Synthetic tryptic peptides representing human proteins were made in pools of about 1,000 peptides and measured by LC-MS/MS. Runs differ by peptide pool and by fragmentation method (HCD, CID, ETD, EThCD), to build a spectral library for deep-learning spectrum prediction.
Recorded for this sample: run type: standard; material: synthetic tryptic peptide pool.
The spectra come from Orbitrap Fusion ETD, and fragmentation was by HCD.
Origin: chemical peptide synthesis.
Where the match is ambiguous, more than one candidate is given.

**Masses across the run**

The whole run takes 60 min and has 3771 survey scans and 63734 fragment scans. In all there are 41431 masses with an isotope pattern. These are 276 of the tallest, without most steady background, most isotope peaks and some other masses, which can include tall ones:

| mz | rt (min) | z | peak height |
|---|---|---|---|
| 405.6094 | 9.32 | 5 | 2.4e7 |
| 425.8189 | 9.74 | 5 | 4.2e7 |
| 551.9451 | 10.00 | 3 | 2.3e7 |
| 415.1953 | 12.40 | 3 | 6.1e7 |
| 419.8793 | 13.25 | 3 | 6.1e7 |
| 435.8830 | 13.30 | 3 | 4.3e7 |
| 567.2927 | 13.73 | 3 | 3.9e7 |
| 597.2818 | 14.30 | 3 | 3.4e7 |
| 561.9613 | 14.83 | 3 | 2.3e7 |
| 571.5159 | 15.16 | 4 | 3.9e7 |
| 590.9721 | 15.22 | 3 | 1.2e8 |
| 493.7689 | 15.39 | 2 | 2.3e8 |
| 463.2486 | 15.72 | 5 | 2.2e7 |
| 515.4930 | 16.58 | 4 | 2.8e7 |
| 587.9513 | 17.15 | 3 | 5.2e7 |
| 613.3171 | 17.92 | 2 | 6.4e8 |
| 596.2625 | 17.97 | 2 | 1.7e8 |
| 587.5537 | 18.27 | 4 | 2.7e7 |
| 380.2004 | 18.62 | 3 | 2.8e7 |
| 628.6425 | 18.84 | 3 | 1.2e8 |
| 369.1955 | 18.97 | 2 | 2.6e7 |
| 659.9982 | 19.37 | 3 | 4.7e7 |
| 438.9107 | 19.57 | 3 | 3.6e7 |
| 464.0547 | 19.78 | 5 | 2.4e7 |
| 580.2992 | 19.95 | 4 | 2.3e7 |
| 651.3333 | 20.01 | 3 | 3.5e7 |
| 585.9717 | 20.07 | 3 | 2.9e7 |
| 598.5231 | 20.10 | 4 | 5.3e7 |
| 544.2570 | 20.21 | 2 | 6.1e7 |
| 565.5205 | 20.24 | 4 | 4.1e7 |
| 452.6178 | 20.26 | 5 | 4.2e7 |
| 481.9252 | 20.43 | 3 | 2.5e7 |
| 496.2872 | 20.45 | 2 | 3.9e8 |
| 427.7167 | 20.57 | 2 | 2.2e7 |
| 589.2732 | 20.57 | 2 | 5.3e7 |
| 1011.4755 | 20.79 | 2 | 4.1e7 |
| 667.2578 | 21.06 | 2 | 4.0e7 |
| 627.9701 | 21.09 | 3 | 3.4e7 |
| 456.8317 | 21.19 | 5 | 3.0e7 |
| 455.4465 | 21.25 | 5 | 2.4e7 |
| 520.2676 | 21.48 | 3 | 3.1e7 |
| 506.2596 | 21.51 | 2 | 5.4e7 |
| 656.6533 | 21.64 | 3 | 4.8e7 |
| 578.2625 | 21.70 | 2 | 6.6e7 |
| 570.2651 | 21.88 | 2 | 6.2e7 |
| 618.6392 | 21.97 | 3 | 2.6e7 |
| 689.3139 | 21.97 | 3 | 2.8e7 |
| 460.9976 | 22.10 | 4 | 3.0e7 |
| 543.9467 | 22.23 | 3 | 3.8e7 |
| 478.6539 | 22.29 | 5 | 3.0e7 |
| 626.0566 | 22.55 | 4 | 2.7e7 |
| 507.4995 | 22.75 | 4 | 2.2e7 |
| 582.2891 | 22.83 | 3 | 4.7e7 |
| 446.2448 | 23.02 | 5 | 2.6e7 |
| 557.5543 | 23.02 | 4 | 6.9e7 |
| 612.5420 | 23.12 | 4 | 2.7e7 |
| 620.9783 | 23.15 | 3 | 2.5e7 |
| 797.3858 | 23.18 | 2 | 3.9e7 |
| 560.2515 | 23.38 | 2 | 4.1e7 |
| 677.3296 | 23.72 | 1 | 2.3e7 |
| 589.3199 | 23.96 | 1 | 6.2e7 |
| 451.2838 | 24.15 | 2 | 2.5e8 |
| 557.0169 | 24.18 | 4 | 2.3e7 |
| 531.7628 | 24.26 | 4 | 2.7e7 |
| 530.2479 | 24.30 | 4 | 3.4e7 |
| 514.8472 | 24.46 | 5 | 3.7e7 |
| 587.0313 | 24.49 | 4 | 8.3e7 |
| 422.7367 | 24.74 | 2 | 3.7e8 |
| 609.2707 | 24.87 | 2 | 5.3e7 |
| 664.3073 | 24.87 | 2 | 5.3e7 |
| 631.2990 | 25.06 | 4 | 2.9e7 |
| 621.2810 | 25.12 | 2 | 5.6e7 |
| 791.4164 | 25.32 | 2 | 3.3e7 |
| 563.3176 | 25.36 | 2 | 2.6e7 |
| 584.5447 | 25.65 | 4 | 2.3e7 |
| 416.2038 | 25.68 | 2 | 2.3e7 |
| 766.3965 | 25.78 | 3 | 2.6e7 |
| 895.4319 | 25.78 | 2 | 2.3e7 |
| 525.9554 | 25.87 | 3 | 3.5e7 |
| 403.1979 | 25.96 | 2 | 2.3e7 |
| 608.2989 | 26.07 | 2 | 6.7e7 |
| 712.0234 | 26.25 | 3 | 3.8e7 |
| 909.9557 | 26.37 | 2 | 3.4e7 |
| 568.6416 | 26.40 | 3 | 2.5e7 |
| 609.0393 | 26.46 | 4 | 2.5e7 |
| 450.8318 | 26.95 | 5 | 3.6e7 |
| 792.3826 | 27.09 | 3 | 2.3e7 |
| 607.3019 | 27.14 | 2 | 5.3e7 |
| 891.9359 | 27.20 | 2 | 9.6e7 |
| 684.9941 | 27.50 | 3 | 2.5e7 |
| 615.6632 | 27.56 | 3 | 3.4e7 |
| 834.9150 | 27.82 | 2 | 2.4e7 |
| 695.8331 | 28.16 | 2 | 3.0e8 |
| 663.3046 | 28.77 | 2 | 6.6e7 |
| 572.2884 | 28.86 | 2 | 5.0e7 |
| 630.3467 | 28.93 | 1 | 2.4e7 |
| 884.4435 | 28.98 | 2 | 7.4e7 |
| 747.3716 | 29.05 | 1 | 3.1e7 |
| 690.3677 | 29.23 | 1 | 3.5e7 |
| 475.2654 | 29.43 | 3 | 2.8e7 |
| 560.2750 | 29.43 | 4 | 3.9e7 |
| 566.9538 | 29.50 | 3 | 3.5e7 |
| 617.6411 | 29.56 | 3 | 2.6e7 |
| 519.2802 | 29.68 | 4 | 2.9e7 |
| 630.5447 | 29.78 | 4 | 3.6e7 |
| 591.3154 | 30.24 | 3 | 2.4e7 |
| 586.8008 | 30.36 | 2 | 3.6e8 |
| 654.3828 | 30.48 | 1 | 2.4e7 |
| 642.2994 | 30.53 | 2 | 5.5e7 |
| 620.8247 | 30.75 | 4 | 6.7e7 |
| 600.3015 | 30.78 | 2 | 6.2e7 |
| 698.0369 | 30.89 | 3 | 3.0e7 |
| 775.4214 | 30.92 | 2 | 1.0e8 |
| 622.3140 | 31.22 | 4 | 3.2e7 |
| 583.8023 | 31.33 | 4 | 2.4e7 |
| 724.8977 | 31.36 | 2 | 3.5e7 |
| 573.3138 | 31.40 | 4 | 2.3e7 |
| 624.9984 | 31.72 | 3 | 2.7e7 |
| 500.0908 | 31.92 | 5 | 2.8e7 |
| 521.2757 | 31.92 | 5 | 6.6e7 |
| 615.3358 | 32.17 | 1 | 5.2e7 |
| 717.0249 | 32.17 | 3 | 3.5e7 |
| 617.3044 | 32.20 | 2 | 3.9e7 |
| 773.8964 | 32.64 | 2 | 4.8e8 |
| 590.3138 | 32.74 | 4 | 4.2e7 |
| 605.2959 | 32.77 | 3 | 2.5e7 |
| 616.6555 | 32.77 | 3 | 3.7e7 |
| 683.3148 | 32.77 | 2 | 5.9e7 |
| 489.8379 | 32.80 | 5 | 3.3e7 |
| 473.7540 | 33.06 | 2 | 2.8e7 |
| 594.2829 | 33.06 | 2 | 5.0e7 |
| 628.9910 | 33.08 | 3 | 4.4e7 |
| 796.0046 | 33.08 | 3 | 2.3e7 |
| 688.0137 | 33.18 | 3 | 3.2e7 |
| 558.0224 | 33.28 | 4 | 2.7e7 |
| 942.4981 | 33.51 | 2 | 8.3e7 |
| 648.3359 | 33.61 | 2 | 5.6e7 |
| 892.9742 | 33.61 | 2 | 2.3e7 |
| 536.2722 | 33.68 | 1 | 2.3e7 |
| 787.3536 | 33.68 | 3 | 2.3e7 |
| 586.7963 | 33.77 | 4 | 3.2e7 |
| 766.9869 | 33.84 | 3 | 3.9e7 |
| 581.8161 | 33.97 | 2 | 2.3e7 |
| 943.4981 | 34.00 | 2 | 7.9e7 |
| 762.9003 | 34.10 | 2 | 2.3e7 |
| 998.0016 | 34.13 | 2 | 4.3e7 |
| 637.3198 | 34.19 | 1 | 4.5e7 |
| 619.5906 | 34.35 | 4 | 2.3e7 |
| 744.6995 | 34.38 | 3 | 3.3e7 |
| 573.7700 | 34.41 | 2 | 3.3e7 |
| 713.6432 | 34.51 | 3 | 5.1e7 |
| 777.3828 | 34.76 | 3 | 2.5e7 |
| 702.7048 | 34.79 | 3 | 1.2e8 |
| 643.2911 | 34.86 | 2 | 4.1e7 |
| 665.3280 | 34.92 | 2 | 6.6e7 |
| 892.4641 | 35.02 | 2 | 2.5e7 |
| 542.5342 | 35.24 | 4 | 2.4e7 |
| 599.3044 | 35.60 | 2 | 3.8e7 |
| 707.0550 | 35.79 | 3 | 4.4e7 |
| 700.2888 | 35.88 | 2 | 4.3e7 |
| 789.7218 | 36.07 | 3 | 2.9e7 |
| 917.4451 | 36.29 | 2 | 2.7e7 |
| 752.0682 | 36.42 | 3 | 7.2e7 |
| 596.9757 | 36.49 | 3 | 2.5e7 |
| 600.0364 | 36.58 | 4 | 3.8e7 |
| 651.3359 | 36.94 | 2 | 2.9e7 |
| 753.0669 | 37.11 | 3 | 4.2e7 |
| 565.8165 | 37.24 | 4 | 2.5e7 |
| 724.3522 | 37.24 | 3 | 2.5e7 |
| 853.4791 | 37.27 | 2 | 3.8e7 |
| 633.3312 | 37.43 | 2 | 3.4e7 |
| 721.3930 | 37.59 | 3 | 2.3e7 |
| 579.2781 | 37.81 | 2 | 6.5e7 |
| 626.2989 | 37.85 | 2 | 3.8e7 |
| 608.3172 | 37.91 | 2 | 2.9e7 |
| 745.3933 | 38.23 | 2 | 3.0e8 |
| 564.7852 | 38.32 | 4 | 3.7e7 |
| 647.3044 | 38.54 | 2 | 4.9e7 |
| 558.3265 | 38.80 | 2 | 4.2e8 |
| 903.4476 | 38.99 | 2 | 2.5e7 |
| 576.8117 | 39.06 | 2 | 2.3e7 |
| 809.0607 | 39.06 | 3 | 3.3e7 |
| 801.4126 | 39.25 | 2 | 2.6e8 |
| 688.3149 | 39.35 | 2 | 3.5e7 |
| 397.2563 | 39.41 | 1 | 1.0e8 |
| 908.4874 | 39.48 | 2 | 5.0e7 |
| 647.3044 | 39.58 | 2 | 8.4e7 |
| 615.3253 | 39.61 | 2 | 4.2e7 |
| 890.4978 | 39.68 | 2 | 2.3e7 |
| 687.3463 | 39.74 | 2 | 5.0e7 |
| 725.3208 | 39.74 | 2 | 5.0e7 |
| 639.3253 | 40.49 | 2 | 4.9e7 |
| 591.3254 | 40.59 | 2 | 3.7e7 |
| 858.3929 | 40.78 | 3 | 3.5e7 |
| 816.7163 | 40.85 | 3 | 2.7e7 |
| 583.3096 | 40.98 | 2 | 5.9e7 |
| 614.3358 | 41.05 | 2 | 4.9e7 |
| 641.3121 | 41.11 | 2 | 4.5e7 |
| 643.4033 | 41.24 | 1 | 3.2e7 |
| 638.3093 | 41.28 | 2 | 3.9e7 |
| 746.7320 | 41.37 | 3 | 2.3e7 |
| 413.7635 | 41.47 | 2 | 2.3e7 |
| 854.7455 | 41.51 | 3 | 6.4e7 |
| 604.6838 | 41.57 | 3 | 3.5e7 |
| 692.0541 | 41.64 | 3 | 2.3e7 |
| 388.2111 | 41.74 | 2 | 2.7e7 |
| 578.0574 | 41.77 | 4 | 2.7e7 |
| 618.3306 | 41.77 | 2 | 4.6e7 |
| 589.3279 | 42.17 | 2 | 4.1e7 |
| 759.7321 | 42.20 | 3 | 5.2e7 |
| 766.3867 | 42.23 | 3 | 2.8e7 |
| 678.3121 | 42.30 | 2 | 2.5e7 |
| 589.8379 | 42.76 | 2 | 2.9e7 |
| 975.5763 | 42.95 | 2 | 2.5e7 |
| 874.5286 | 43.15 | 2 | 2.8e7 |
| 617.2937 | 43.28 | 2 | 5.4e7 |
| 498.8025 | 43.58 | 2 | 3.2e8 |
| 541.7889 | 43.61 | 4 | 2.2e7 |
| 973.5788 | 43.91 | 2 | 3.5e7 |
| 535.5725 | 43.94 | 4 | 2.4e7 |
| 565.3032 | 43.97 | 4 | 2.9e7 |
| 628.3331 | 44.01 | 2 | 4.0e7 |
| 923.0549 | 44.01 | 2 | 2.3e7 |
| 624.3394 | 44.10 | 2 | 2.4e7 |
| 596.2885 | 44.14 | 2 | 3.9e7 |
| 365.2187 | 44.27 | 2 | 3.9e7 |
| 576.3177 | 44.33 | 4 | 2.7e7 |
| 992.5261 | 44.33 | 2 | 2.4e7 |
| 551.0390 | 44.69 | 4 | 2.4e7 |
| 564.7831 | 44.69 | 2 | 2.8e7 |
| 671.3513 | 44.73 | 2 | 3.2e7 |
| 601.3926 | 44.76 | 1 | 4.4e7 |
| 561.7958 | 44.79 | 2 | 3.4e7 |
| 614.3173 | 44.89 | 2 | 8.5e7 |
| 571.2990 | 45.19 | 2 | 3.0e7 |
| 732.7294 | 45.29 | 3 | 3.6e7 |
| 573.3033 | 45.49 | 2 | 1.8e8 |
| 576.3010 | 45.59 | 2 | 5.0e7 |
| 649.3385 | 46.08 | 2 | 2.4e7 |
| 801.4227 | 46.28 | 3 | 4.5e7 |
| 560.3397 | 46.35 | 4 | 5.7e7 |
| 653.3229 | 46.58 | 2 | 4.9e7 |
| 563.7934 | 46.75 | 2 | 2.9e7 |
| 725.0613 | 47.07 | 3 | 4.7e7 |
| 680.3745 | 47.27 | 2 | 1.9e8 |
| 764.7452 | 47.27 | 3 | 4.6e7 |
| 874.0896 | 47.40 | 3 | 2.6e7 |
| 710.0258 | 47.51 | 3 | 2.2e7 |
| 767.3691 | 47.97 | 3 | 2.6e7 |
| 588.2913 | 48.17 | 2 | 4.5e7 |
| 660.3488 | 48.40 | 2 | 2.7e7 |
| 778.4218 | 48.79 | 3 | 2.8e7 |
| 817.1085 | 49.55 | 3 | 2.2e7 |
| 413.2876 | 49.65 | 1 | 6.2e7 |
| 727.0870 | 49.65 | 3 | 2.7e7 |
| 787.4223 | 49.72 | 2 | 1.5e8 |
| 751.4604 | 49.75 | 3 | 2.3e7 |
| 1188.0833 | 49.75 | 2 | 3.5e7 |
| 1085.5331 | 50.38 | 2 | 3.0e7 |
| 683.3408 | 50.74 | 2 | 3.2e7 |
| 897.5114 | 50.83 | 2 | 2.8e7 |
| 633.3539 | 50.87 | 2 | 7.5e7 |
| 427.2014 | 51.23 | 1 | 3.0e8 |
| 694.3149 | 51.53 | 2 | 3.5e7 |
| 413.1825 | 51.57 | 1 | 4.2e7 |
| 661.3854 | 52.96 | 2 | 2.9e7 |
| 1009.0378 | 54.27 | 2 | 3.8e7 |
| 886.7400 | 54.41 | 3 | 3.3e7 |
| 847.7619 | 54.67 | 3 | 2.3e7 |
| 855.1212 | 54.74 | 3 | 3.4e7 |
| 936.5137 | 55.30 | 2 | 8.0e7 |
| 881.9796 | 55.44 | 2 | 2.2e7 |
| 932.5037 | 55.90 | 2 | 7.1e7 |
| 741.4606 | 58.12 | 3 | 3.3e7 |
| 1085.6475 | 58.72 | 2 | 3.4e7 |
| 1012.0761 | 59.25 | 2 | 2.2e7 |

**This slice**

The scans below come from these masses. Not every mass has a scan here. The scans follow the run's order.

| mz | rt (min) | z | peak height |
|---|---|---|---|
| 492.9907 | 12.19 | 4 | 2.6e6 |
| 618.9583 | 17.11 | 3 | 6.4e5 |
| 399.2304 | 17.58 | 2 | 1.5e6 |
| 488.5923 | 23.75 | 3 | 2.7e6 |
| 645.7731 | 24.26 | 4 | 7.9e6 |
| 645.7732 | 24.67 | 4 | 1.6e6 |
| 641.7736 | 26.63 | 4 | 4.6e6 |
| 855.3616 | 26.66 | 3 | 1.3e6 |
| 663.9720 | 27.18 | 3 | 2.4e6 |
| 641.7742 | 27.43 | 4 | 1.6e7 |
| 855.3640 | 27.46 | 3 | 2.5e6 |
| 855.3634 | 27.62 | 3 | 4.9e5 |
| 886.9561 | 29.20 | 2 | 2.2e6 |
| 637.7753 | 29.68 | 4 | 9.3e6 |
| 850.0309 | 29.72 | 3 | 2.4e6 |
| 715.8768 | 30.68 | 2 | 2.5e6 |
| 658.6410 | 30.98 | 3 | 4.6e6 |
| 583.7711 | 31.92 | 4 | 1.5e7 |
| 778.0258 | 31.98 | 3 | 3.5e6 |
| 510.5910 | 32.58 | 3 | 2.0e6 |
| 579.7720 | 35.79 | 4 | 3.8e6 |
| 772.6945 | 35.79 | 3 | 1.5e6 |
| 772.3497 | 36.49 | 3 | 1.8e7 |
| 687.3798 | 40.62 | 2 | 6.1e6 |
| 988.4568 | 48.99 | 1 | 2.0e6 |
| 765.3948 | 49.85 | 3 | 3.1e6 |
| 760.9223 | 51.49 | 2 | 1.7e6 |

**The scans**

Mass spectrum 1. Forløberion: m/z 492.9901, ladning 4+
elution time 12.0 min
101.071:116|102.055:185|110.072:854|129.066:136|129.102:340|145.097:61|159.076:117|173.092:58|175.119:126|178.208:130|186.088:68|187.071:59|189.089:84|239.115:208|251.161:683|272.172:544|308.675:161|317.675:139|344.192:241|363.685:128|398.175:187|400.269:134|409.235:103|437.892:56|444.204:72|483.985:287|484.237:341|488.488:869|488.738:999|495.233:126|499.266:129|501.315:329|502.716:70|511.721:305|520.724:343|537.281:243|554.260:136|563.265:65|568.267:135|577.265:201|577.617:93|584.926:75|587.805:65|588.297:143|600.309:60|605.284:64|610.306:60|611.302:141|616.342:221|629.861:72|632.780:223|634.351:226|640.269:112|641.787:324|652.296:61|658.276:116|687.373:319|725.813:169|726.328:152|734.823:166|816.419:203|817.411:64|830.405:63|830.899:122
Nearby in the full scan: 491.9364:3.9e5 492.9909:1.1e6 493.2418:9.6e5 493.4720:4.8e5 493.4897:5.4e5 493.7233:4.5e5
Fragment assignments:
488.74: precursor-NH3++++
488.49: precursor-H2O++++
110.07: Imm-H
251.16: y4++
272.17: y2
520.72: b11++
501.32: y4
641.79: b13++
687.37: y6
511.72: b11-H2O++
537.28: y10++
344.19: y6++
632.78: b13-H2O++
616.34: y5
239.12: internal HT
816.42: y7
577.27: b12++
398.18: b8++
102.06: Imm-E
725.81: b15-H2O++
734.82: b15++
308.68: y5++
568.27: b12-H2O++
400.27: y3
175.12: y1
159.08: internal AS
658.28: b7
640.27: b7-H2O
189.09: internal TS
587.81: y11++
817.41: y7 iso1
145.10: a2
187.07: internal AD
173.09: b2
437.89: y12+++
Proposed peptide: TASHSSSHTSGIEADTKPR
Estimated confidence: 99%

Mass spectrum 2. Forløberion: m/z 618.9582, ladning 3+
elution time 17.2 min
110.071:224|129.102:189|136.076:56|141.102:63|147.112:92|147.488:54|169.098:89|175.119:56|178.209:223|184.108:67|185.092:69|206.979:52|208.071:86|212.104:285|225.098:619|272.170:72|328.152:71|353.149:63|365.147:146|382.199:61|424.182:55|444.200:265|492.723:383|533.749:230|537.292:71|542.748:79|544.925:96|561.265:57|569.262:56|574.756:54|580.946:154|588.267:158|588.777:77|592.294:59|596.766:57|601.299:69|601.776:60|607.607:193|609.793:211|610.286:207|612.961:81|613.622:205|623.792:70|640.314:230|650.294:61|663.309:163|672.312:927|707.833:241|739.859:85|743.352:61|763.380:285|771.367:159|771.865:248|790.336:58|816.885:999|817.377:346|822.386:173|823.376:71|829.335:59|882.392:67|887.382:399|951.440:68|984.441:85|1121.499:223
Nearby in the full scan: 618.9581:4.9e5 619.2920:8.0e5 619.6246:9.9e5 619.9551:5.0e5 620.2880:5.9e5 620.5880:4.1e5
Fragment assignments:
672.31: y14++
817.38: b18-H2O++
212.10: b2
771.87: y17++
707.83: y15++
640.31: y14-CH4SO++
110.07: Imm-H
129.10: y1-H2O
822.39: y18++
663.31: b8-NH3
588.27: y12++
580.95: y19+++
147.11: y1
739.86: y17-CH4SO++
612.96: precursor-H2O+++
588.78: b13++
623.79: y13++
184.11: a2
353.15: b4-NH3
743.35: y16++
424.18: b5-NH3
Proposed peptide: NPTGAAPAGC[+57.0215]AAHSAVAM[+15.9949]GK
Estimated confidence: 99%

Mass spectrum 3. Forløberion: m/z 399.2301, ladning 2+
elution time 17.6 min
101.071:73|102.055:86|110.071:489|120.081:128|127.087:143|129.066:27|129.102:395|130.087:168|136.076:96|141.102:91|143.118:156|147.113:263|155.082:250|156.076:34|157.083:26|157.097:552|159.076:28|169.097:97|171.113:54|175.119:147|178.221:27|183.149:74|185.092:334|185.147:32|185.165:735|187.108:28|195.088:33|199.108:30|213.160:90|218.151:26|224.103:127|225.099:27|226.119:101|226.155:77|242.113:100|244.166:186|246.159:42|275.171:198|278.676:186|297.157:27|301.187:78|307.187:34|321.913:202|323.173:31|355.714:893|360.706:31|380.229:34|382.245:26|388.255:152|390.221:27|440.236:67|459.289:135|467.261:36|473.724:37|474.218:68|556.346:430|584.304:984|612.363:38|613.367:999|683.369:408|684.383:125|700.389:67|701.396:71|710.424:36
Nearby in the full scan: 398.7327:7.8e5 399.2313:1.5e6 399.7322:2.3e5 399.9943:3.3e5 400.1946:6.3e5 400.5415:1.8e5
Fragment assignments:
613.37: y7
355.71: y8++
157.10: a2
556.35: y6
129.10: y1-H2O
185.09: b2
147.11: y1
155.08: internal PG
275.17: y3
278.68: y6++
130.09: y1-NH3
143.12: internal LG-CO
388.26: y4
127.09: internal PG-CO
459.29: y5
224.10: b3-H2O
226.12: internal GPA
242.11: b3
169.10: internal PA
141.10: internal PA-CO
101.07: internal GA-CO
171.11: internal LG
710.42: y8
307.19: y7++
323.17: internal PGPA
129.07: internal GA
390.22: precursor-H2O++
218.15: y2
Proposed peptide: SPGPALGAK
Estimated confidence: 99%

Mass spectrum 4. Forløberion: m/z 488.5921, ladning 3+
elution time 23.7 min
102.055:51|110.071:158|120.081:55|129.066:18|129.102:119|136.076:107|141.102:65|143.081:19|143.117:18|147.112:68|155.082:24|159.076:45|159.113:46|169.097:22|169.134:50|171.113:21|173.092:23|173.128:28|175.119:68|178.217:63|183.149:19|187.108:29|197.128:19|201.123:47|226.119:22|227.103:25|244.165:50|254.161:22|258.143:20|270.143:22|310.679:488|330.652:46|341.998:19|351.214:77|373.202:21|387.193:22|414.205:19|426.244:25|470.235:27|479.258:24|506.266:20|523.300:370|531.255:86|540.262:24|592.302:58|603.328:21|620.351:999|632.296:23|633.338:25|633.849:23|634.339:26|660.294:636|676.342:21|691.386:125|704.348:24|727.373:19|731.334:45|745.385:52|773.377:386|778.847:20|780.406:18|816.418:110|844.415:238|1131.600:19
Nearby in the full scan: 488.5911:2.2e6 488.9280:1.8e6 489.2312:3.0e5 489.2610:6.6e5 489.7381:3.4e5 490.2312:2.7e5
Fragment assignments:
620.35: y6
660.29: b6
310.68: y6++
773.38: b7
523.30: y5
844.42: b8
691.39: y7
816.42: a8
531.26: b5
351.21: internal PPR
141.10: internal AP-CO
745.39: a7
102.06: Imm-E
330.65: b6++
426.24: y4
155.08: y2-H2O
632.30: a6
173.09: y2
169.10: internal AP
270.14: y3
254.16: internal PR
387.19: b7++
603.33: y6-NH3
506.27: y5-NH3
Proposed peptide: ARSSEELAPPRPPG
Estimated confidence: 99%

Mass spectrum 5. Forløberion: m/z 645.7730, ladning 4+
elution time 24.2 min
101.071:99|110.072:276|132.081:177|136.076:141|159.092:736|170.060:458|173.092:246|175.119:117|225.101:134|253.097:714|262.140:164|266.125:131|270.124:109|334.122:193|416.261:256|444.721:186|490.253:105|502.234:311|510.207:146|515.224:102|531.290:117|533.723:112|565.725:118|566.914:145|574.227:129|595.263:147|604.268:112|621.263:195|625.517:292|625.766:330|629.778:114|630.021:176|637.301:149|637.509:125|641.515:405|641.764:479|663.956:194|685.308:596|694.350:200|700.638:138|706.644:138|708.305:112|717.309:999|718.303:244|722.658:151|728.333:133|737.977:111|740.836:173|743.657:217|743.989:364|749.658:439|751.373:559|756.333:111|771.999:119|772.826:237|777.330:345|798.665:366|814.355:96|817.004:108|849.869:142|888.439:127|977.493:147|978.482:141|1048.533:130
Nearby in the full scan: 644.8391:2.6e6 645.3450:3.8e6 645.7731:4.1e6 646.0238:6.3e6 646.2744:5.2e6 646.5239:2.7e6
Fragment assignments:
717.31: y13++
159.09: Imm-W
253.10: internal DH
685.31: y13-CH4SO++
751.37: y7
641.76: precursor-NH3++++ iso1
749.66: y19+++
641.52: precursor-NH3++++
798.67: y20+++
502.23: y9++
110.07: Imm-H
416.26: y4
772.83: y14-NH3++
694.35: y6
663.96: y17+++
334.12: b2
444.72: y8++
630.02: precursor-CH4SO++++ iso1
595.26: y11++
510.21: b7++
566.91: y15+++
849.87: y15++
136.08: Imm-Y
706.64: y18+++
225.10: internal DH-CO
266.13: internal QH
888.44: y8
565.73: b8-NH3++
175.12: y1
531.29: y5
629.78: precursor-CH4SO++++
708.31: y13-H2O++
270.12: b2-CH4SO
101.07: Imm-Q
Proposed peptide: WM[+15.9949]EQYQHQPM[+15.9949]ADDHGYDAVAR
Estimated confidence: 99%

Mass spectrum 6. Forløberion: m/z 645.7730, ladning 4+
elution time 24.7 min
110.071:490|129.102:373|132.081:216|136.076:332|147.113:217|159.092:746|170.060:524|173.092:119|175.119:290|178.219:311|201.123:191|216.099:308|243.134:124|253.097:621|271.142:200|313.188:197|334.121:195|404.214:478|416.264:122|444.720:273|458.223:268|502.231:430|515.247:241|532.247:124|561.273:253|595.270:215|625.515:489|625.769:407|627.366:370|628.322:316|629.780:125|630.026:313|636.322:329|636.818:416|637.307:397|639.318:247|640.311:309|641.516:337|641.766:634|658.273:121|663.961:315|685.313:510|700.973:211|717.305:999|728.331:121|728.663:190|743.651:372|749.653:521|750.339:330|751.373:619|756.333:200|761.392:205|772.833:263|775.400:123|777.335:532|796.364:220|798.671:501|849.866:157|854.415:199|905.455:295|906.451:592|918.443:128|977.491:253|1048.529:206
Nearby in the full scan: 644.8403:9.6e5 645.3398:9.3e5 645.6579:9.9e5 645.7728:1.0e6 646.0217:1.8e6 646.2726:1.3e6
The same precursor as scan 5. Shared peaks include scan 5's y8++, y9++, y11++, y13++, y15++, y17+++, y19+++ and y20+++.
Fragment assignments:
717.31: y13++
159.09: Imm-W
641.77: precursor-NH3++++ iso1
751.37: y7
749.65: y19+++
685.31: y13-CH4SO++
798.67: y20+++
110.07: Imm-H
502.23: y9++
641.52: precursor-NH3++++
136.08: Imm-Y
663.96: y17+++
630.03: precursor-CH4SO++++ iso1
175.12: y1
444.72: y8++
772.83: y14-NH3++
595.27: y11++
334.12: b2
849.87: y15++
629.78: precursor-CH4SO++++
416.26: y4
Proposed peptide: WM[+15.9949]EQYQHQPM[+15.9949]ADDHGYDAVAR
Estimated confidence: 98%

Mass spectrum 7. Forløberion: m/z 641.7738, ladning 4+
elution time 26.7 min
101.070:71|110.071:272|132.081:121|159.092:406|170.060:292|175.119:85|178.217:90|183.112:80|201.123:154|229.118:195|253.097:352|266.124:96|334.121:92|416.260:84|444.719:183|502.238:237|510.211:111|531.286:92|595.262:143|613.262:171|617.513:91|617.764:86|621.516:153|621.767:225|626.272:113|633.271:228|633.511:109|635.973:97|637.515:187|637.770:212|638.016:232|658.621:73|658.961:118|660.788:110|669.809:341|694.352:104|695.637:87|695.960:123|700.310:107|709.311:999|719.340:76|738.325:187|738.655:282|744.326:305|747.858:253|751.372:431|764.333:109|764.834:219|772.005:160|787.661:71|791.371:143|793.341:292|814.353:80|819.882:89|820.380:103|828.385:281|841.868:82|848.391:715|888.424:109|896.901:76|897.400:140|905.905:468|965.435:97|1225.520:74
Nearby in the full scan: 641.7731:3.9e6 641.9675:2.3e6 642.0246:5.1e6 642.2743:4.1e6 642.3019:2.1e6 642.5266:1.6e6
Relative to scan 5, this peptide measures about 16.00 Da lighter. Recurring here: that scan's y4, y5, y6, y7, y8, y8++, y9++ and y11++. Shifted by that mass, divided by the ion's charge: scan 5's y13++ to 709.31, y15++ to 841.87, y17+++ to 658.62, y19+++ to 744.33, y20+++ to 793.34.
Fragment assignments:
709.31: y13++
905.91: y16++
751.37: y7
159.09: Imm-W
253.10: internal DH
744.33: y19+++
793.34: y20+++
110.07: Imm-H
502.24: y9++
638.02: precursor-NH3++++ iso2
764.83: y14-NH3++
637.77: precursor-NH3++++ iso1
637.52: precursor-NH3++++
444.72: y8++
595.26: y11++
897.40: y16-NH3++
658.96: y17+++ iso1
510.21: b7++
660.79: y12++
764.33: y14-H2O++
888.42: y8
700.31: y13-H2O++
694.35: y6
266.12: internal QH
531.29: y5
334.12: b2
175.12: y1
416.26: y4
841.87: y15++
896.90: y16-H2O++
658.62: y17+++
101.07: Imm-Q
Proposed peptide: WM[+15.9949]EQYQHQPMADDHGYDAVAR
Estimated confidence: 99%

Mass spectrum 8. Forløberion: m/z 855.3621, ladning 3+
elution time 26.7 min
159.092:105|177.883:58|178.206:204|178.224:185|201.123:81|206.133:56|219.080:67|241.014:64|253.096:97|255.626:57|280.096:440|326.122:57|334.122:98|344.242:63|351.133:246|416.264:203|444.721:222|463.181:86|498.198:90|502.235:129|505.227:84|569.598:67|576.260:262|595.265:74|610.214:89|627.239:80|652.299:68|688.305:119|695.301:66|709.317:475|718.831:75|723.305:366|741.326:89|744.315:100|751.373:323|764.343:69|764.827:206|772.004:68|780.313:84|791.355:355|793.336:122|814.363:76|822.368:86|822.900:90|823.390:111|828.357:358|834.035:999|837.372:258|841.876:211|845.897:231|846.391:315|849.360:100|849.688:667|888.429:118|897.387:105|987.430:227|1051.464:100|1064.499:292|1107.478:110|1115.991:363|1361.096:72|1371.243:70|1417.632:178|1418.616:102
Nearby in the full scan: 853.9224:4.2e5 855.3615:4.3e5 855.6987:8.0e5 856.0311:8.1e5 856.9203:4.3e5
The same neutral mass as scan 7, in a different charge state and at about the same time. Shared peaks include scan 7's y7, y8, y8++, y9++, y11++, y13++, y15++ and y20+++.
Fragment assignments:
834.04: precursor-CH4SO+++
849.69: precursor-NH3+++
709.32: y13++
1115.99: y19++
751.37: y7
987.43: y17++
444.72: y8++
841.88: y15++
764.83: y14-NH3++
416.26: y4
1417.63: y13
502.24: y9++
793.34: y20+++
888.43: y8
1107.48: y19-NH3++
159.09: Imm-W
897.39: y16-NH3++
1418.62: y13 iso1
849.36: precursor-H2O+++
1051.46: y18++
334.12: b2
595.27: y11++
764.34: y14-H2O++
Proposed peptide: WM[+15.9949]EQYQHQPMADDHGYDAVAR
Estimated confidence: 98%

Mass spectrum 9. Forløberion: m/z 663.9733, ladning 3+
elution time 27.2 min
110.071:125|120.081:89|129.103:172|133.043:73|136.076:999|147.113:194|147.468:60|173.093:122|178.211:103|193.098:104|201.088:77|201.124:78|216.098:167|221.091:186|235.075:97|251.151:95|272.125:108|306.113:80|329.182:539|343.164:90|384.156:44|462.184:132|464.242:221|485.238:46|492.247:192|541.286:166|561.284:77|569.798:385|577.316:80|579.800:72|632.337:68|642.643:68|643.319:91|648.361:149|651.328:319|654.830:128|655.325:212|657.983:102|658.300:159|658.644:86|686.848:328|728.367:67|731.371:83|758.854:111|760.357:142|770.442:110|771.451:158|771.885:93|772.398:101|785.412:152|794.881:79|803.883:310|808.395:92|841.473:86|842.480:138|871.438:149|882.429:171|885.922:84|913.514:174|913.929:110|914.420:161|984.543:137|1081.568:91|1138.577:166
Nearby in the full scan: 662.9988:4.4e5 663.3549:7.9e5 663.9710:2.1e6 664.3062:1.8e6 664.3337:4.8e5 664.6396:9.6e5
Fragment assignments:
136.08: Imm-Y
569.80: y11++
686.85: y13++
651.33: y12++
803.88: y15++
464.24: y4
147.11: y1
221.09: b2
129.10: y1-H2O
1138.58: y11
541.29: y10++
914.42: y17++ iso1
658.30: precursor-NH3+++
785.41: y7
648.36: y6
760.36: y14++
110.07: Imm-H
913.93: y17++
193.10: a2
657.98: precursor-H2O+++
772.40: y15-CH4SO++ iso1
235.08: internal SM[+15.9949]
771.89: y15-CH4SO++
1081.57: y10
658.64: precursor-NH3+++ iso1
306.11: internal SM[+15.9949]A
577.32: y5
794.88: y15-H2O++
201.12: internal IS
561.28: y11-NH3++
642.64: precursor-CH4SO+++
728.37: y14-CH4SO++
384.16: b3
Proposed peptide: YGYSM[+15.9949]AYGPAQHAISTEK
Estimated confidence: 99%

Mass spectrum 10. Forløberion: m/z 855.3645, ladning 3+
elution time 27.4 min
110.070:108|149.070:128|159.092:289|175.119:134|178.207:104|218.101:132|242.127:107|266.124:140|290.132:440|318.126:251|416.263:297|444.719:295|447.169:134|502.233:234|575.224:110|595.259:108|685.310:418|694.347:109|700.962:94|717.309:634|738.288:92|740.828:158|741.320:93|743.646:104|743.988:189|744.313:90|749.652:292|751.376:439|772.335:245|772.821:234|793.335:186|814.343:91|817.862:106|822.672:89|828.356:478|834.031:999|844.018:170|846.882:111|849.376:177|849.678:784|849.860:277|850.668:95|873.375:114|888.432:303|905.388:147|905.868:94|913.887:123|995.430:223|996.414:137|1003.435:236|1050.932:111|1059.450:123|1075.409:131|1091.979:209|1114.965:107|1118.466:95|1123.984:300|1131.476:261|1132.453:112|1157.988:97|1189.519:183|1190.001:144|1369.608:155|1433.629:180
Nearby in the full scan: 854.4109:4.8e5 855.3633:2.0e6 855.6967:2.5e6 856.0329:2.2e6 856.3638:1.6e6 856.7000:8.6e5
The same neutral mass as scan 7, in a different charge state. A modification may sit on another residue here, which would move the fragments between the two sites. The peaks in common include scan 7's y4, y6, y7, y8, y8++, y9++, y11++ and y20+++.
Fragment assignments:
834.03: precursor-CH4SO+++
849.68: precursor-NH3+++
717.31: y13++
290.13: a2
751.38: y7
685.31: y13-CH4SO++
888.43: y8
1123.98: y19++
416.26: y4
444.72: y8++
749.65: y19+++
159.09: Imm-W
849.86: y15++
1131.48: b8
318.13: b2
1003.44: b7
502.23: y9++
772.82: b12-NH3++
995.43: y17++
1091.98: y19-CH4SO++
793.34: y20+++
1189.52: y11
1433.63: y13
849.38: precursor-H2O+++
1369.61: y13-CH4SO
905.39: y16-NH3++
266.12: internal QH
447.17: b3
175.12: y1
1059.45: y18++
913.89: y16++
1050.93: y18-NH3++
575.22: b4
694.35: y6
595.26: y11++
110.07: Imm-H
1114.97: y19-H2O++
817.86: y15-CH4SO++
1118.47: y10
738.29: b5
Proposed peptide: WMEQYQHQPM[+15.9949]ADDHGYDAVAR
Estimated confidence: 99%

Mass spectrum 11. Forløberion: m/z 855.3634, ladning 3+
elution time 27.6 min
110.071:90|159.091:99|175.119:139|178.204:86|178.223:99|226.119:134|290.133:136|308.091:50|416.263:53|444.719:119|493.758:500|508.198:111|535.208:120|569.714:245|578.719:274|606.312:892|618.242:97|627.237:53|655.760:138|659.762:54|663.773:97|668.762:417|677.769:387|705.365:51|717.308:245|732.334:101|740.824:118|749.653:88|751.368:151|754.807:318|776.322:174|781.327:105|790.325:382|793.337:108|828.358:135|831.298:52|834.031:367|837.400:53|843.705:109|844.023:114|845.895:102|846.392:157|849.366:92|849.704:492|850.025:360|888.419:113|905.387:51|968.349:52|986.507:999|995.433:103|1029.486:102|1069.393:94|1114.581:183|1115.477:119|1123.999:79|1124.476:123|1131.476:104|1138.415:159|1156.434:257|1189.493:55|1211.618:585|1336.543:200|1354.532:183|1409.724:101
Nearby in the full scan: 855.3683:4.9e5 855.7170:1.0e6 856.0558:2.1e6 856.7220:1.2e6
The same neutral mass as scan 7, at another charge. A modification may sit on another residue here, which would move the fragments between the two sites. The peaks in common include that scan's y1, y4, y7, y8, y8++ and y20+++.
Fragment assignments:
849.70: precursor-NH3+++
668.76: y12++
834.03: precursor-CH4SO+++
850.03: precursor-NH3+++ iso1
717.31: y13++
1336.54: y12
751.37: y7
175.12: y1
290.13: a2
1115.48: y19-NH3++
444.72: y8++
888.42: y8
793.34: y20+++
781.33: b12++
1131.48: b8
995.43: y17++
159.09: Imm-W
849.37: precursor-H2O+++
110.07: Imm-H
749.65: y19+++
1124.00: y19++
1189.49: y11
659.76: y12-H2O++
416.26: y4
905.39: y16-NH3++
Proposed peptide: WMEQYQHQPM[+15.9949]ADDHGYDAVAR
Estimated confidence: 99%

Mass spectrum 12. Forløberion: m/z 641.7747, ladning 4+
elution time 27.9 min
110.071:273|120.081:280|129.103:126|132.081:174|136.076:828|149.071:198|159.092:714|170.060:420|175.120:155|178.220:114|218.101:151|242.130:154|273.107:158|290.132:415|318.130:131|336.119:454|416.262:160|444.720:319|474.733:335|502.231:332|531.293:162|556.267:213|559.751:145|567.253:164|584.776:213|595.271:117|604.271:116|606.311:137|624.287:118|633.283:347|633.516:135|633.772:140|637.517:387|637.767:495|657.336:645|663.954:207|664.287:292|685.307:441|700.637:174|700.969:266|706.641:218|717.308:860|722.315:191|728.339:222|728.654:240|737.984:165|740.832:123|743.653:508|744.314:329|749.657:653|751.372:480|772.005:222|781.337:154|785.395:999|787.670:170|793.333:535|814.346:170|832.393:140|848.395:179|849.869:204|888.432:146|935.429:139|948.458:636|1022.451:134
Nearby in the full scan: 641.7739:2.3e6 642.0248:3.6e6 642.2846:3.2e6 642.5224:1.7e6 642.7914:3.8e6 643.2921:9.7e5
The same neutral mass as scan 11, in a different charge state and at about the same time. Recurring here: that scan's y1, y4, y7, y8, y8++, y13++, y19+++ and y20+++.
Fragment assignments:
717.31: y13++
136.08: Imm-Y
159.09: Imm-W
749.66: y19+++
793.33: y20+++
637.77: precursor-NH3++++ iso1
751.37: y7
336.12: internal GYD
685.31: y13-CH4SO++
290.13: a2
637.52: precursor-NH3++++
502.23: y9++
444.72: y8++
664.29: y17+++ iso1
110.07: Imm-H
706.64: y18+++
663.95: y17+++
849.87: y15++
531.29: y5
416.26: y4
175.12: y1
888.43: y8
559.75: y10++
318.13: b2
595.27: y11++
Proposed peptide: WMEQYQHQPM[+15.9949]ADDHGYDAVAR
Estimated confidence: 99%

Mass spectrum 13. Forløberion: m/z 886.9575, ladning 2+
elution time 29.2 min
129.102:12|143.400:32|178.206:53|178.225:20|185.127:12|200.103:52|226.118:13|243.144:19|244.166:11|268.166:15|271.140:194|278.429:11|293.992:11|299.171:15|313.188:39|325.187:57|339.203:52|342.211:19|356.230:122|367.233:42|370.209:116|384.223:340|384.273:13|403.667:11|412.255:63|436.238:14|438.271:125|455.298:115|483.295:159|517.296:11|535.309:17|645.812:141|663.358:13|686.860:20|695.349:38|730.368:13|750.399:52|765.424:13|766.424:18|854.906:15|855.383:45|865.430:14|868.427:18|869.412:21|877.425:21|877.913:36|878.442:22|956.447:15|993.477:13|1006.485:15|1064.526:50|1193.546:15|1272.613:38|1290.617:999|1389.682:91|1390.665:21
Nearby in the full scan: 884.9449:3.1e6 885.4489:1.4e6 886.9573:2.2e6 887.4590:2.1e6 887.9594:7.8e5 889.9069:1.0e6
Fragment assignments:
1290.62: y12
384.22: b5
271.14: b4
483.30: b6
645.81: y12++
356.23: a5
455.30: a6
1389.68: y13
750.40: y7
200.10: b3
1064.53: y10
695.35: y13++
1272.61: y12-H2O
878.44: precursor-NH3++
1390.67: y13 iso1
243.14: a4
535.31: y5
1193.55: y11
1006.49: b11-NH3
436.24: y4
865.43: y8
993.48: y9
663.36: y6
185.13: internal AL
129.10: y1-H2O
517.30: y5-H2O
Proposed peptide: GAAALVPEAQDSQVTSTK
Estimated confidence: 99%

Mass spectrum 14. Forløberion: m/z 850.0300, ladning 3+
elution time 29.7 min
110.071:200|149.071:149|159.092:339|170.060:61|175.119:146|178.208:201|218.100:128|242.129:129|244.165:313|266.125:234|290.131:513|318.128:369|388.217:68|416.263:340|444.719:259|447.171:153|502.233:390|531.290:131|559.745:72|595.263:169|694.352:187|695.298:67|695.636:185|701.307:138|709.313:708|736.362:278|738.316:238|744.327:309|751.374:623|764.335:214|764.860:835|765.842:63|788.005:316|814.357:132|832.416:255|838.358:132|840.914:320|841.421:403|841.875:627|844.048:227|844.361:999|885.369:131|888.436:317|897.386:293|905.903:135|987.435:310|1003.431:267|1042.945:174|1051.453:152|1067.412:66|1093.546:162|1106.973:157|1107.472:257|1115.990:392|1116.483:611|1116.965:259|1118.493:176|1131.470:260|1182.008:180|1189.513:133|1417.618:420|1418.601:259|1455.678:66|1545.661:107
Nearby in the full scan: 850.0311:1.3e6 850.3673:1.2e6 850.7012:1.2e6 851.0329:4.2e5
Compared with scan 8, the neutral mass is about 16.00 Da lighter. The peaks in common include that scan's y9++, y11++, y13, y13++, y15++, y17++, y18++ and y19++. Moved by the same mass, divided by the ion's charge: scan 8's b2 to 318.13, y20+++ to 788.01.
Fragment assignments:
844.36: precursor-NH3+++
709.31: y13++
841.88: y15++
751.37: y7
1116.48: y19++ iso1
290.13: a2
1417.62: y13
1115.99: y19++
502.23: y9++
318.13: b2
416.26: y4
159.09: Imm-W
888.44: y8
788.01: y20+++
987.44: y17++
744.33: y19+++
897.39: y16-NH3++
1131.47: b8
444.72: y8++
1418.60: y13 iso1
1107.47: y19-NH3++
266.13: internal QH
110.07: Imm-H
694.35: y6
1118.49: y10
1042.95: y18-NH3++
595.26: y11++
1106.97: y19-H2O++
447.17: b3
1051.45: y18++
175.12: y1
701.31: y18+++
905.90: y16++
1189.51: y11
531.29: y5
559.75: y10++
Proposed peptide: WMEQYQHQPMADDHGYDAVAR
Estimated confidence: 99%

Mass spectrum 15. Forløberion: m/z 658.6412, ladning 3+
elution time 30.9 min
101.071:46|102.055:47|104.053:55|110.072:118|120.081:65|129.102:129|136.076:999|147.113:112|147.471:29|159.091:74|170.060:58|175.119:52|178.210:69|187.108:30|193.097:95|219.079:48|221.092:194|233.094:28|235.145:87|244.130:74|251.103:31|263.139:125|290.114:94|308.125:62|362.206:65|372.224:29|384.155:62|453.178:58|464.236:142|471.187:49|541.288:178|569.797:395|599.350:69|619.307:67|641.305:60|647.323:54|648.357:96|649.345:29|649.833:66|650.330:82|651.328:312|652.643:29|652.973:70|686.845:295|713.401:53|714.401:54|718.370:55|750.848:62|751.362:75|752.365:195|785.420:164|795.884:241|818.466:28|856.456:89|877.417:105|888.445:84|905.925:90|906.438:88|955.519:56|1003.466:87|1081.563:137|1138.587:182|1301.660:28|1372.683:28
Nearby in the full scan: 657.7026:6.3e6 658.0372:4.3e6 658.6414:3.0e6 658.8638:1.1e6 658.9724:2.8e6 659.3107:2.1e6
Against scan 9, this peptide measures about 16.00 Da lighter. Recurring here: scan 9's y6, y7, y10, y10++, y11, y11++, y12++ and y13++. Shifted by that mass, divided by the ion's charge: scan 9's y14++ to 752.37, y15++ to 795.88, y17++ to 905.93.
Fragment assignments:
136.08: Imm-Y
569.80: y11++
651.33: y12++
686.85: y13++
795.88: y15++
752.37: y14++
221.09: b2
1138.59: y11
541.29: y10++
785.42: y7
464.24: y4
1081.56: y10
129.10: y1-H2O
110.07: Imm-H
147.11: y1
877.42: y16++
648.36: y6
193.10: a2
290.11: internal SMA
905.93: y17++
906.44: y17++ iso1
308.13: internal GYS
384.16: b3
453.18: b4-H2O
104.05: Imm-M
471.19: b4
219.08: internal SM
102.06: Imm-E
101.07: Imm-Q
251.10: internal YS
652.64: precursor-H2O+++
1372.68: y13
233.09: internal YS-H2O
1301.66: y12
Proposed peptide: YGYSMAYGPAQHAISTEK
Estimated confidence: 99%

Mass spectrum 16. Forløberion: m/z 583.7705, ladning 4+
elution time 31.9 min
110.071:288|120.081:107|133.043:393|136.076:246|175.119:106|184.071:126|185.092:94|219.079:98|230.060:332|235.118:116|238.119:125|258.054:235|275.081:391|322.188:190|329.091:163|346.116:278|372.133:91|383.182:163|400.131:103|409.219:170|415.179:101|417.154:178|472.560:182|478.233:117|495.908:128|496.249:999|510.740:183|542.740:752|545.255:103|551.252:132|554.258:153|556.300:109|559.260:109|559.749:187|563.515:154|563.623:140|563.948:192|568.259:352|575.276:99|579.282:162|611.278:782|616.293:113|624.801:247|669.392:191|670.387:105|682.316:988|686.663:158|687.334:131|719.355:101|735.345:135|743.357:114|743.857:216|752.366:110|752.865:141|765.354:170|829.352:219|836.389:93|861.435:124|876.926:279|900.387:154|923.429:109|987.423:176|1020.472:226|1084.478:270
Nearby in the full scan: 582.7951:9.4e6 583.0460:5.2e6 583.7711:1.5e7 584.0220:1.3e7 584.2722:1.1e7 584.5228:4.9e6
Fragment assignments:
496.25: y4
682.32: y6
611.28: y5
542.74: y10++
133.04: a1
275.08: b2
568.26: b10++
110.07: Imm-H
876.93: y16++
346.12: b3
1084.48: y10
624.80: b11++
136.08: Imm-Y
258.05: b2-NH3
1020.47: y10-CH4SO
829.35: y7
743.86: b14-NH3++
669.39: internal PHLAHL
322.19: y2
559.75: b10-NH3++
510.74: y10-CH4SO++
417.15: b4
987.42: y9
409.22: y3
765.35: y7-CH4SO
329.09: b3-NH3
383.18: y7-CH4SO++
686.66: y19+++
900.39: y8
752.87: b14++ iso1
478.23: b13+++
235.12: internal PH
743.36: b14-H2O++
616.29: b11-NH3++
752.37: b14++
559.26: b10-H2O++
556.30: internal PHLAH
923.43: y9-CH4SO
120.08: Imm-F
175.12: y1
670.39: internal PHLAHL iso1
400.13: b4-NH3
415.18: y7++
219.08: internal AM[+15.9949]
185.09: internal PS
836.39: y8-CH4SO
Proposed peptide: C[+57.0215]NAAYPHLAHLPSAM[+15.9949]ADSSFR
Estimated confidence: 99%

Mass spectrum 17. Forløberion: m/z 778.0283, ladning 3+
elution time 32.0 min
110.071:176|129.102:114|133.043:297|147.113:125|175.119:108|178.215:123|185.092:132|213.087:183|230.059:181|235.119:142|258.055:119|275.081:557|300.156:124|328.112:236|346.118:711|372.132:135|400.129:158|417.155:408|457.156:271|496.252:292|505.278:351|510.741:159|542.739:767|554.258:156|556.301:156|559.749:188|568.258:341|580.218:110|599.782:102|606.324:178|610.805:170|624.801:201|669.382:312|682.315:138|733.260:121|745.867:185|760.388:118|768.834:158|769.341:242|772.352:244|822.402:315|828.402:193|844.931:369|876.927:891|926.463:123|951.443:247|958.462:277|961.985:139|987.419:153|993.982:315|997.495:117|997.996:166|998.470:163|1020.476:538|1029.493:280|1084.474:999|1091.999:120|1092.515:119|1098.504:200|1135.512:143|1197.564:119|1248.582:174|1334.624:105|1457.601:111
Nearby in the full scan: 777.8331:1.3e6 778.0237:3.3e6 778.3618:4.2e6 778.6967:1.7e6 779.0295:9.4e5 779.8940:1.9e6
The same neutral mass as scan 16, at another charge and at about the same time. Shared peaks include that scan's b11++, y1, y4, y6, y9, y10, y10++ and y16++.
Fragment assignments:
1084.47: y10
876.93: y16++
542.74: y10++
346.12: b3
275.08: b2
1020.48: y10-CH4SO
417.16: b4
844.93: y16-CH4SO++
568.26: b10++
993.98: y18++
669.38: internal PHLAHL
133.04: a1
496.25: y4
1029.49: y19++
958.46: y17++
772.35: precursor-NH3+++
624.80: b11++
828.40: y15++
559.75: b10-NH3++
110.07: Imm-H
998.00: y19-CH4SO++ iso1
510.74: y10-CH4SO++
400.13: b4-NH3
556.30: internal PHLAH
987.42: y9
1135.51: b10
235.12: internal PH
961.99: y18-CH4SO++
682.32: y6
185.09: internal PS
926.46: y17-CH4SO++
258.06: b2-NH3
1197.56: y11
997.50: y19-CH4SO++
580.22: b5
175.12: y1
1334.62: y12
Proposed peptide: C[+57.0215]NAAYPHLAHLPSAM[+15.9949]ADSSFR
Estimated confidence: 99%

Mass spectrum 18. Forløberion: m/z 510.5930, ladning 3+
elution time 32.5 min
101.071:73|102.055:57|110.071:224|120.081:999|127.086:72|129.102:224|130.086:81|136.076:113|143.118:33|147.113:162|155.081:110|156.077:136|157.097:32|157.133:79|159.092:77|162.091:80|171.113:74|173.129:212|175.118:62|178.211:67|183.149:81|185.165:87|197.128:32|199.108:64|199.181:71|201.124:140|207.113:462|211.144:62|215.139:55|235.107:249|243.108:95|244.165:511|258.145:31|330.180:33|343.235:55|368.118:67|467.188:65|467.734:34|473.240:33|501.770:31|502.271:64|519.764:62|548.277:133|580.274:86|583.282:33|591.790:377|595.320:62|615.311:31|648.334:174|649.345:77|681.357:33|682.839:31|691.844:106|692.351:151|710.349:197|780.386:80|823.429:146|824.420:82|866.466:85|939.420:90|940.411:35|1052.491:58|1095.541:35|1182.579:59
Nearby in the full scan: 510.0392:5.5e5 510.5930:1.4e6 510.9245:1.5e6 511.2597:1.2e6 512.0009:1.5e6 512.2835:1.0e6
Fragment assignments:
120.08: Imm-F
244.17: y2
207.11: a2
591.79: y11++
235.11: b2
110.07: Imm-H
129.10: y1-H2O
173.13: internal SL-CO
710.35: y6
648.33: y12++
147.11: y1
692.35: y13++ iso1
823.43: y7
201.12: internal SL
548.28: y10++
691.84: y13++
824.42: y7 iso1
130.09: y1-NH3
101.07: Imm-Q
368.12: internal DDH
467.19: internal DDHV
595.32: y5
519.76: y9++
1182.58: y11
343.24: y3
1095.54: y10
467.73: y8-NH3++
330.18: b3-H2O
583.28: y11-NH3++
197.13: internal VP
682.84: y13-H2O++
258.15: internal LSG
Proposed peptide: FSLSGSQIDDHVPK
Estimated confidence: 99%

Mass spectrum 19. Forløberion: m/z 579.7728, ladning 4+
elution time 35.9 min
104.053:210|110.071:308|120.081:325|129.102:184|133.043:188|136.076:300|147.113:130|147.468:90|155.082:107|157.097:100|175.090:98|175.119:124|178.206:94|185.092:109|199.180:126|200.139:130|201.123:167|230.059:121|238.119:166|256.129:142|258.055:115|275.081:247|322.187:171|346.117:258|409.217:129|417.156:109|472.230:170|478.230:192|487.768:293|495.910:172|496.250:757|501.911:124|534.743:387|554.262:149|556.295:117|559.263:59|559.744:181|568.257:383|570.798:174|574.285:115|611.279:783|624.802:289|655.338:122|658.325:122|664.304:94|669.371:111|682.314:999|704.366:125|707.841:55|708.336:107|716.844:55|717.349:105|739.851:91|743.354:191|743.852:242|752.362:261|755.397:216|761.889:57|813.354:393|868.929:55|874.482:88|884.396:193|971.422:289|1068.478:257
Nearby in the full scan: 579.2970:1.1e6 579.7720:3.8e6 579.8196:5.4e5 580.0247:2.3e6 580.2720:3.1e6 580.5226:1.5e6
Relative to scan 16, the neutral mass is about 15.99 Da lighter. The peaks in common include scan 16's b13+++, b14++, y1, y2, y3, y4, y5 and y6. Moved by the same mass, divided by the ion's charge: that scan's y7 to 813.35, y8 to 884.40, y9 to 971.42, y10 to 1068.48, y10++ to 534.74.
Fragment assignments:
682.31: y6
611.28: y5
496.25: y4
813.35: y7
534.74: y10++
568.26: b10++
120.08: Imm-F
110.07: Imm-H
136.08: Imm-Y
624.80: b11++
971.42: y9
752.36: b14++
346.12: b3
1068.48: y10
275.08: b2
743.85: b14-NH3++
104.05: Imm-M
884.40: y8
478.23: b13+++
743.35: b14-H2O++
133.04: a1
559.74: b10-NH3++
322.19: y2
238.12: internal PSA-H2O
256.13: internal PSA
409.22: y3
175.12: y1
501.91: b14+++
556.30: internal PHLAH
258.06: b2-NH3
185.09: internal PS
417.16: b4
708.34: b13-NH3++
157.10: internal PS-CO
664.30: y6-H2O
868.93: y16++
716.84: b13++
707.84: b13-H2O++
Proposed peptide: C[+57.0215]NAAYPHLAHLPSAMADSSFR
Estimated confidence: 99%

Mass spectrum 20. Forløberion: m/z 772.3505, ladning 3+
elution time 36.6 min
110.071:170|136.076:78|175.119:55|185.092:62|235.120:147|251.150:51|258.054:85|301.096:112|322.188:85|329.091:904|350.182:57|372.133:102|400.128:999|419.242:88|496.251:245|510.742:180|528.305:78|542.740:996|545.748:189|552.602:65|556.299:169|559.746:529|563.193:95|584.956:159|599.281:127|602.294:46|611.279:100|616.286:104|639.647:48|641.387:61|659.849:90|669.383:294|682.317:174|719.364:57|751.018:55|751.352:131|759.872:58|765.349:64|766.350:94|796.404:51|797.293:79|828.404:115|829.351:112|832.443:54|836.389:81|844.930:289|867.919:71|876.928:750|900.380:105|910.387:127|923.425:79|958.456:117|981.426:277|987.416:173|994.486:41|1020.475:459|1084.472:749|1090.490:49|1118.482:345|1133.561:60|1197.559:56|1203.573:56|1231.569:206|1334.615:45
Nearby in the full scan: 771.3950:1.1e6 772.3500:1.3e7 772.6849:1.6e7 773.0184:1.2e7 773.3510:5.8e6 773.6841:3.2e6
Compared with scan 16, this peptide measures about 17.02 Da lighter. Recurring here: that scan's y5, y6, y7, y8, y9, y10, y10++ and y16++. Shifted by that mass, divided by the ion's charge: that scan's b2 to 258.05, b3 to 329.09, b4 to 400.13, b10++ to 559.75, b11++ to 616.29.
Fragment assignments:
400.13: b4
542.74: y10++
329.09: b3
876.93: y16++
1084.47: y10
559.75: b10++
1020.48: y10-CH4SO
1118.48: b10
669.38: internal PHLAHL
844.93: y16-CH4SO++
981.43: b9
496.25: y4
1231.57: b11
510.74: y10-CH4SO++
682.32: y6
987.42: y9
110.07: Imm-H
556.30: internal PHLAH
235.12: internal PH
751.35: y14-NH3++
599.28: y11++
910.39: b8
958.46: y17++
828.40: y15++
829.35: y7
301.10: a3
900.38: y8
616.29: b11++
372.13: a4
611.28: y5
563.19: b5
766.35: precursor-H2O+++
419.24: internal PHLA
258.05: b2
322.19: y2
836.39: y8-CH4SO
923.43: y9-CH4SO
136.08: Imm-Y
867.92: y16-H2O++
765.35: y7-CH4SO
185.09: internal PS
1133.56: y11-CH4SO
759.87: y14++
1197.56: y11
1203.57: a11
175.12: y1
751.02: precursor-CH4SO+++
251.15: internal HL
796.40: y15-CH4SO++
1090.49: a10
1334.62: y12
Proposed peptide: C[+39.9949]NAAYPHLAHLPSAM[+15.9949]ADSSFR
Estimated confidence: 75%

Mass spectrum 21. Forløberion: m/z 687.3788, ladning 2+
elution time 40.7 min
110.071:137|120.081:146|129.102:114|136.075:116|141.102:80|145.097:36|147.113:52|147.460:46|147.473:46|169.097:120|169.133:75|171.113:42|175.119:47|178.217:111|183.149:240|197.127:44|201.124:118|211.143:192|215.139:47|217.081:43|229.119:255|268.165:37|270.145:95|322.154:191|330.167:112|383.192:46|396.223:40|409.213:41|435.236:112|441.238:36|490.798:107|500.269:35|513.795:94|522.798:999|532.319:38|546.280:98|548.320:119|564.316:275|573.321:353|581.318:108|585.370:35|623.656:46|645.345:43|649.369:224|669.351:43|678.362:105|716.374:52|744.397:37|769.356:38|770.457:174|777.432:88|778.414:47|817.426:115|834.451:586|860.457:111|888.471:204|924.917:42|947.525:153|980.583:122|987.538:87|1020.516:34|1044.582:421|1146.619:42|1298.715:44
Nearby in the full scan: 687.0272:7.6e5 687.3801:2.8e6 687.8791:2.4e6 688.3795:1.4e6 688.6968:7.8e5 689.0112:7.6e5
Fragment assignments:
522.80: y9++
834.45: y7
1044.58: y9
573.32: y10++
564.32: y10-H2O++
229.12: b2
183.15: internal PL-CO
649.37: y5
211.14: internal PL
322.15: y2
770.46: y7-CH4SO
947.53: y8
980.58: y9-CH4SO
548.32: y4
201.12: a2
817.43: y7-NH3
330.17: b3
435.24: y3
490.80: y9-CH4SO++
678.36: precursor-H2O++
513.80: y9-H2O++
777.43: y6
215.14: internal TL
197.13: internal TL-H2O
217.08: internal DT
171.11: internal LG
409.21: b4-H2O
396.22: internal PLGQ
268.17: internal PLG
585.37: y5-CH4SO
Proposed peptide: LDTPLGQTLIRM[+15.9949]
Estimated confidence: 99%

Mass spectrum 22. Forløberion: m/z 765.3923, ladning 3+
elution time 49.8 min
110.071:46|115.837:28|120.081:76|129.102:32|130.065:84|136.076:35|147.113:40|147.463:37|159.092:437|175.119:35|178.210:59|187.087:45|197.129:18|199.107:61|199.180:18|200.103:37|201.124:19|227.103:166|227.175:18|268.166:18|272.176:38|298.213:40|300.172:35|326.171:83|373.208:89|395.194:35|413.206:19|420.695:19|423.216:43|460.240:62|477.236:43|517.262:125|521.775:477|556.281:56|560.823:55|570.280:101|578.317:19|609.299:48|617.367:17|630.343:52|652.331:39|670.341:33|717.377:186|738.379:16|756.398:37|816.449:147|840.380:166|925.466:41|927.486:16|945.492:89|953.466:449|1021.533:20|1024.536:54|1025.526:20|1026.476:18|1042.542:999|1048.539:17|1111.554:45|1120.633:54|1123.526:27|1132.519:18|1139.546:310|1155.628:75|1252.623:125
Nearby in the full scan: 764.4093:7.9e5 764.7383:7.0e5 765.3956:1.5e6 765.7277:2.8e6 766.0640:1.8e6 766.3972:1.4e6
Fragment assignments:
1042.54: y10
521.78: y10++
953.47: b8
159.09: Imm-W
1139.55: b9
717.38: y7
227.10: internal PE
840.38: b7
816.45: y8
517.26: y5
1252.62: b10
570.28: b9++
373.21: y3
945.49: y9
326.17: internal PEV
1155.63: y11
460.24: y4
199.11: internal PE-CO
1024.54: y10-H2O
630.34: y6
110.07: Imm-H
1111.55: a9
423.22: b3
477.24: b8++
925.47: a8
147.11: y1
272.18: internal LW-CO
300.17: internal LW
670.34: y18+++
129.10: y1-H2O
1025.53: y10-NH3
420.70: b7++
413.21: internal PEVS
201.12: internal SI
578.32: y11++
927.49: y9-H2O
Proposed peptide: WVHVSC[+57.0215]ALWIPEVSIGSPEK
Estimated confidence: 99%

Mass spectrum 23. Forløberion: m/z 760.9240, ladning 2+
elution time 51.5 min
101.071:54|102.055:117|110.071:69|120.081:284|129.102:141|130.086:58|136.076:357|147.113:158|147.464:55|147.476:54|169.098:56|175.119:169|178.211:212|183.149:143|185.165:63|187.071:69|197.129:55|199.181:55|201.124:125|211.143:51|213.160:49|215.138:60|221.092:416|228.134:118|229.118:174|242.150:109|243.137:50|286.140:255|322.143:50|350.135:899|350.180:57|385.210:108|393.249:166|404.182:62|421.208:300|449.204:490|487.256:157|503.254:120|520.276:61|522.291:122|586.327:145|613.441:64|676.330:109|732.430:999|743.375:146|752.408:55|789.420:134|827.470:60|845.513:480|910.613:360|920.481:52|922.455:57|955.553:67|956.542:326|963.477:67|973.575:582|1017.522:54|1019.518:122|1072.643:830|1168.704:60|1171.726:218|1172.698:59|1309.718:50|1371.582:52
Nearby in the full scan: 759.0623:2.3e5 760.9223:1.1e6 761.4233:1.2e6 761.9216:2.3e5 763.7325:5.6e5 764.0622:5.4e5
Fragment assignments:
732.43: y6
350.14: b3
1072.64: y9
973.58: y8
449.20: b4
845.51: y7
221.09: b2
136.08: Imm-Y
956.54: y8-NH3
421.21: a4
120.08: Imm-F
286.14: internal GEV
229.12: internal EV
393.25: y3
147.11: y1
487.26: internal PLEF
586.33: internal PLEFV
183.15: internal LP-CO
129.10: y1-H2O
789.42: b7
201.12: internal EV-CO
522.29: y4
228.13: internal VQ
102.06: Imm-E
676.33: b6
242.15: internal QL
385.21: internal GEVV
187.07: internal GE
215.14: internal LE-CO
130.09: y1-NH3
752.41: precursor-NH3++
101.07: Imm-Q
211.14: internal LP
322.14: a3
243.14: internal LE
Proposed peptide: YGEVVQLPLEFVK
Estimated confidence: 99%

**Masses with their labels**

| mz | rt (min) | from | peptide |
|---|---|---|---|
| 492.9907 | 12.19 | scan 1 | TASHSSSHTSGIEADTKPR |
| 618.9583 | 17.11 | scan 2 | NPTGAAPAGC[+57.0215]AAHSAVAM[+15.9949]GK |
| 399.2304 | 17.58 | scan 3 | SPGPALGAK |
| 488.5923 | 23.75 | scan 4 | ARSSEELAPPRPPG |
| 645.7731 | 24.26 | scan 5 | WM[+15.9949]EQYQHQPM[+15.9949]ADDHGYDAVAR |
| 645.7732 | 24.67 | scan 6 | WM[+15.9949]EQYQHQPM[+15.9949]ADDHGYDAVAR |
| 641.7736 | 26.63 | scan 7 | WM[+15.9949]EQYQHQPMADDHGYDAVAR |
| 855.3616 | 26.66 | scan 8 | WM[+15.9949]EQYQHQPMADDHGYDAVAR |
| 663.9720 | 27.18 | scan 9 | YGYSM[+15.9949]AYGPAQHAISTEK |
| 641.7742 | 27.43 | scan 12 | WMEQYQHQPM[+15.9949]ADDHGYDAVAR |
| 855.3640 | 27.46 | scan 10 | WMEQYQHQPM[+15.9949]ADDHGYDAVAR |
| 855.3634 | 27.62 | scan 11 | WMEQYQHQPM[+15.9949]ADDHGYDAVAR |
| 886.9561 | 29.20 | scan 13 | GAAALVPEAQDSQVTSTK |
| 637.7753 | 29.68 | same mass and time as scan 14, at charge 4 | WMEQYQHQPMADDHGYDAVAR |
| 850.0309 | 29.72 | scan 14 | WMEQYQHQPMADDHGYDAVAR |
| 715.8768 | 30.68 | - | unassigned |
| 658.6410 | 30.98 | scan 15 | YGYSMAYGPAQHAISTEK |
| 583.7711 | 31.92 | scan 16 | C[+57.0215]NAAYPHLAHLPSAM[+15.9949]ADSSFR |
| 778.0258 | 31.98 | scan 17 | C[+57.0215]NAAYPHLAHLPSAM[+15.9949]ADSSFR |
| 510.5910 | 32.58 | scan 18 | FSLSGSQIDDHVPK |
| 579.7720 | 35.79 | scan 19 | C[+57.0215]NAAYPHLAHLPSAMADSSFR |
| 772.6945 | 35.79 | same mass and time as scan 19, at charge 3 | C[+57.0215]NAAYPHLAHLPSAMADSSFR |
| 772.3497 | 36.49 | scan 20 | C[+39.9949]NAAYPHLAHLPSAM[+15.9949]ADSSFR (uncertain) |
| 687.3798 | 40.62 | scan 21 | LDTPLGQTLIRM[+15.9949] |
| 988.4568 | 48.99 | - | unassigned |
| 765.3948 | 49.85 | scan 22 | WVHVSC[+57.0215]ALWIPEVSIGSPEK |
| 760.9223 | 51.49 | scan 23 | YGEVVQLPLEFVK |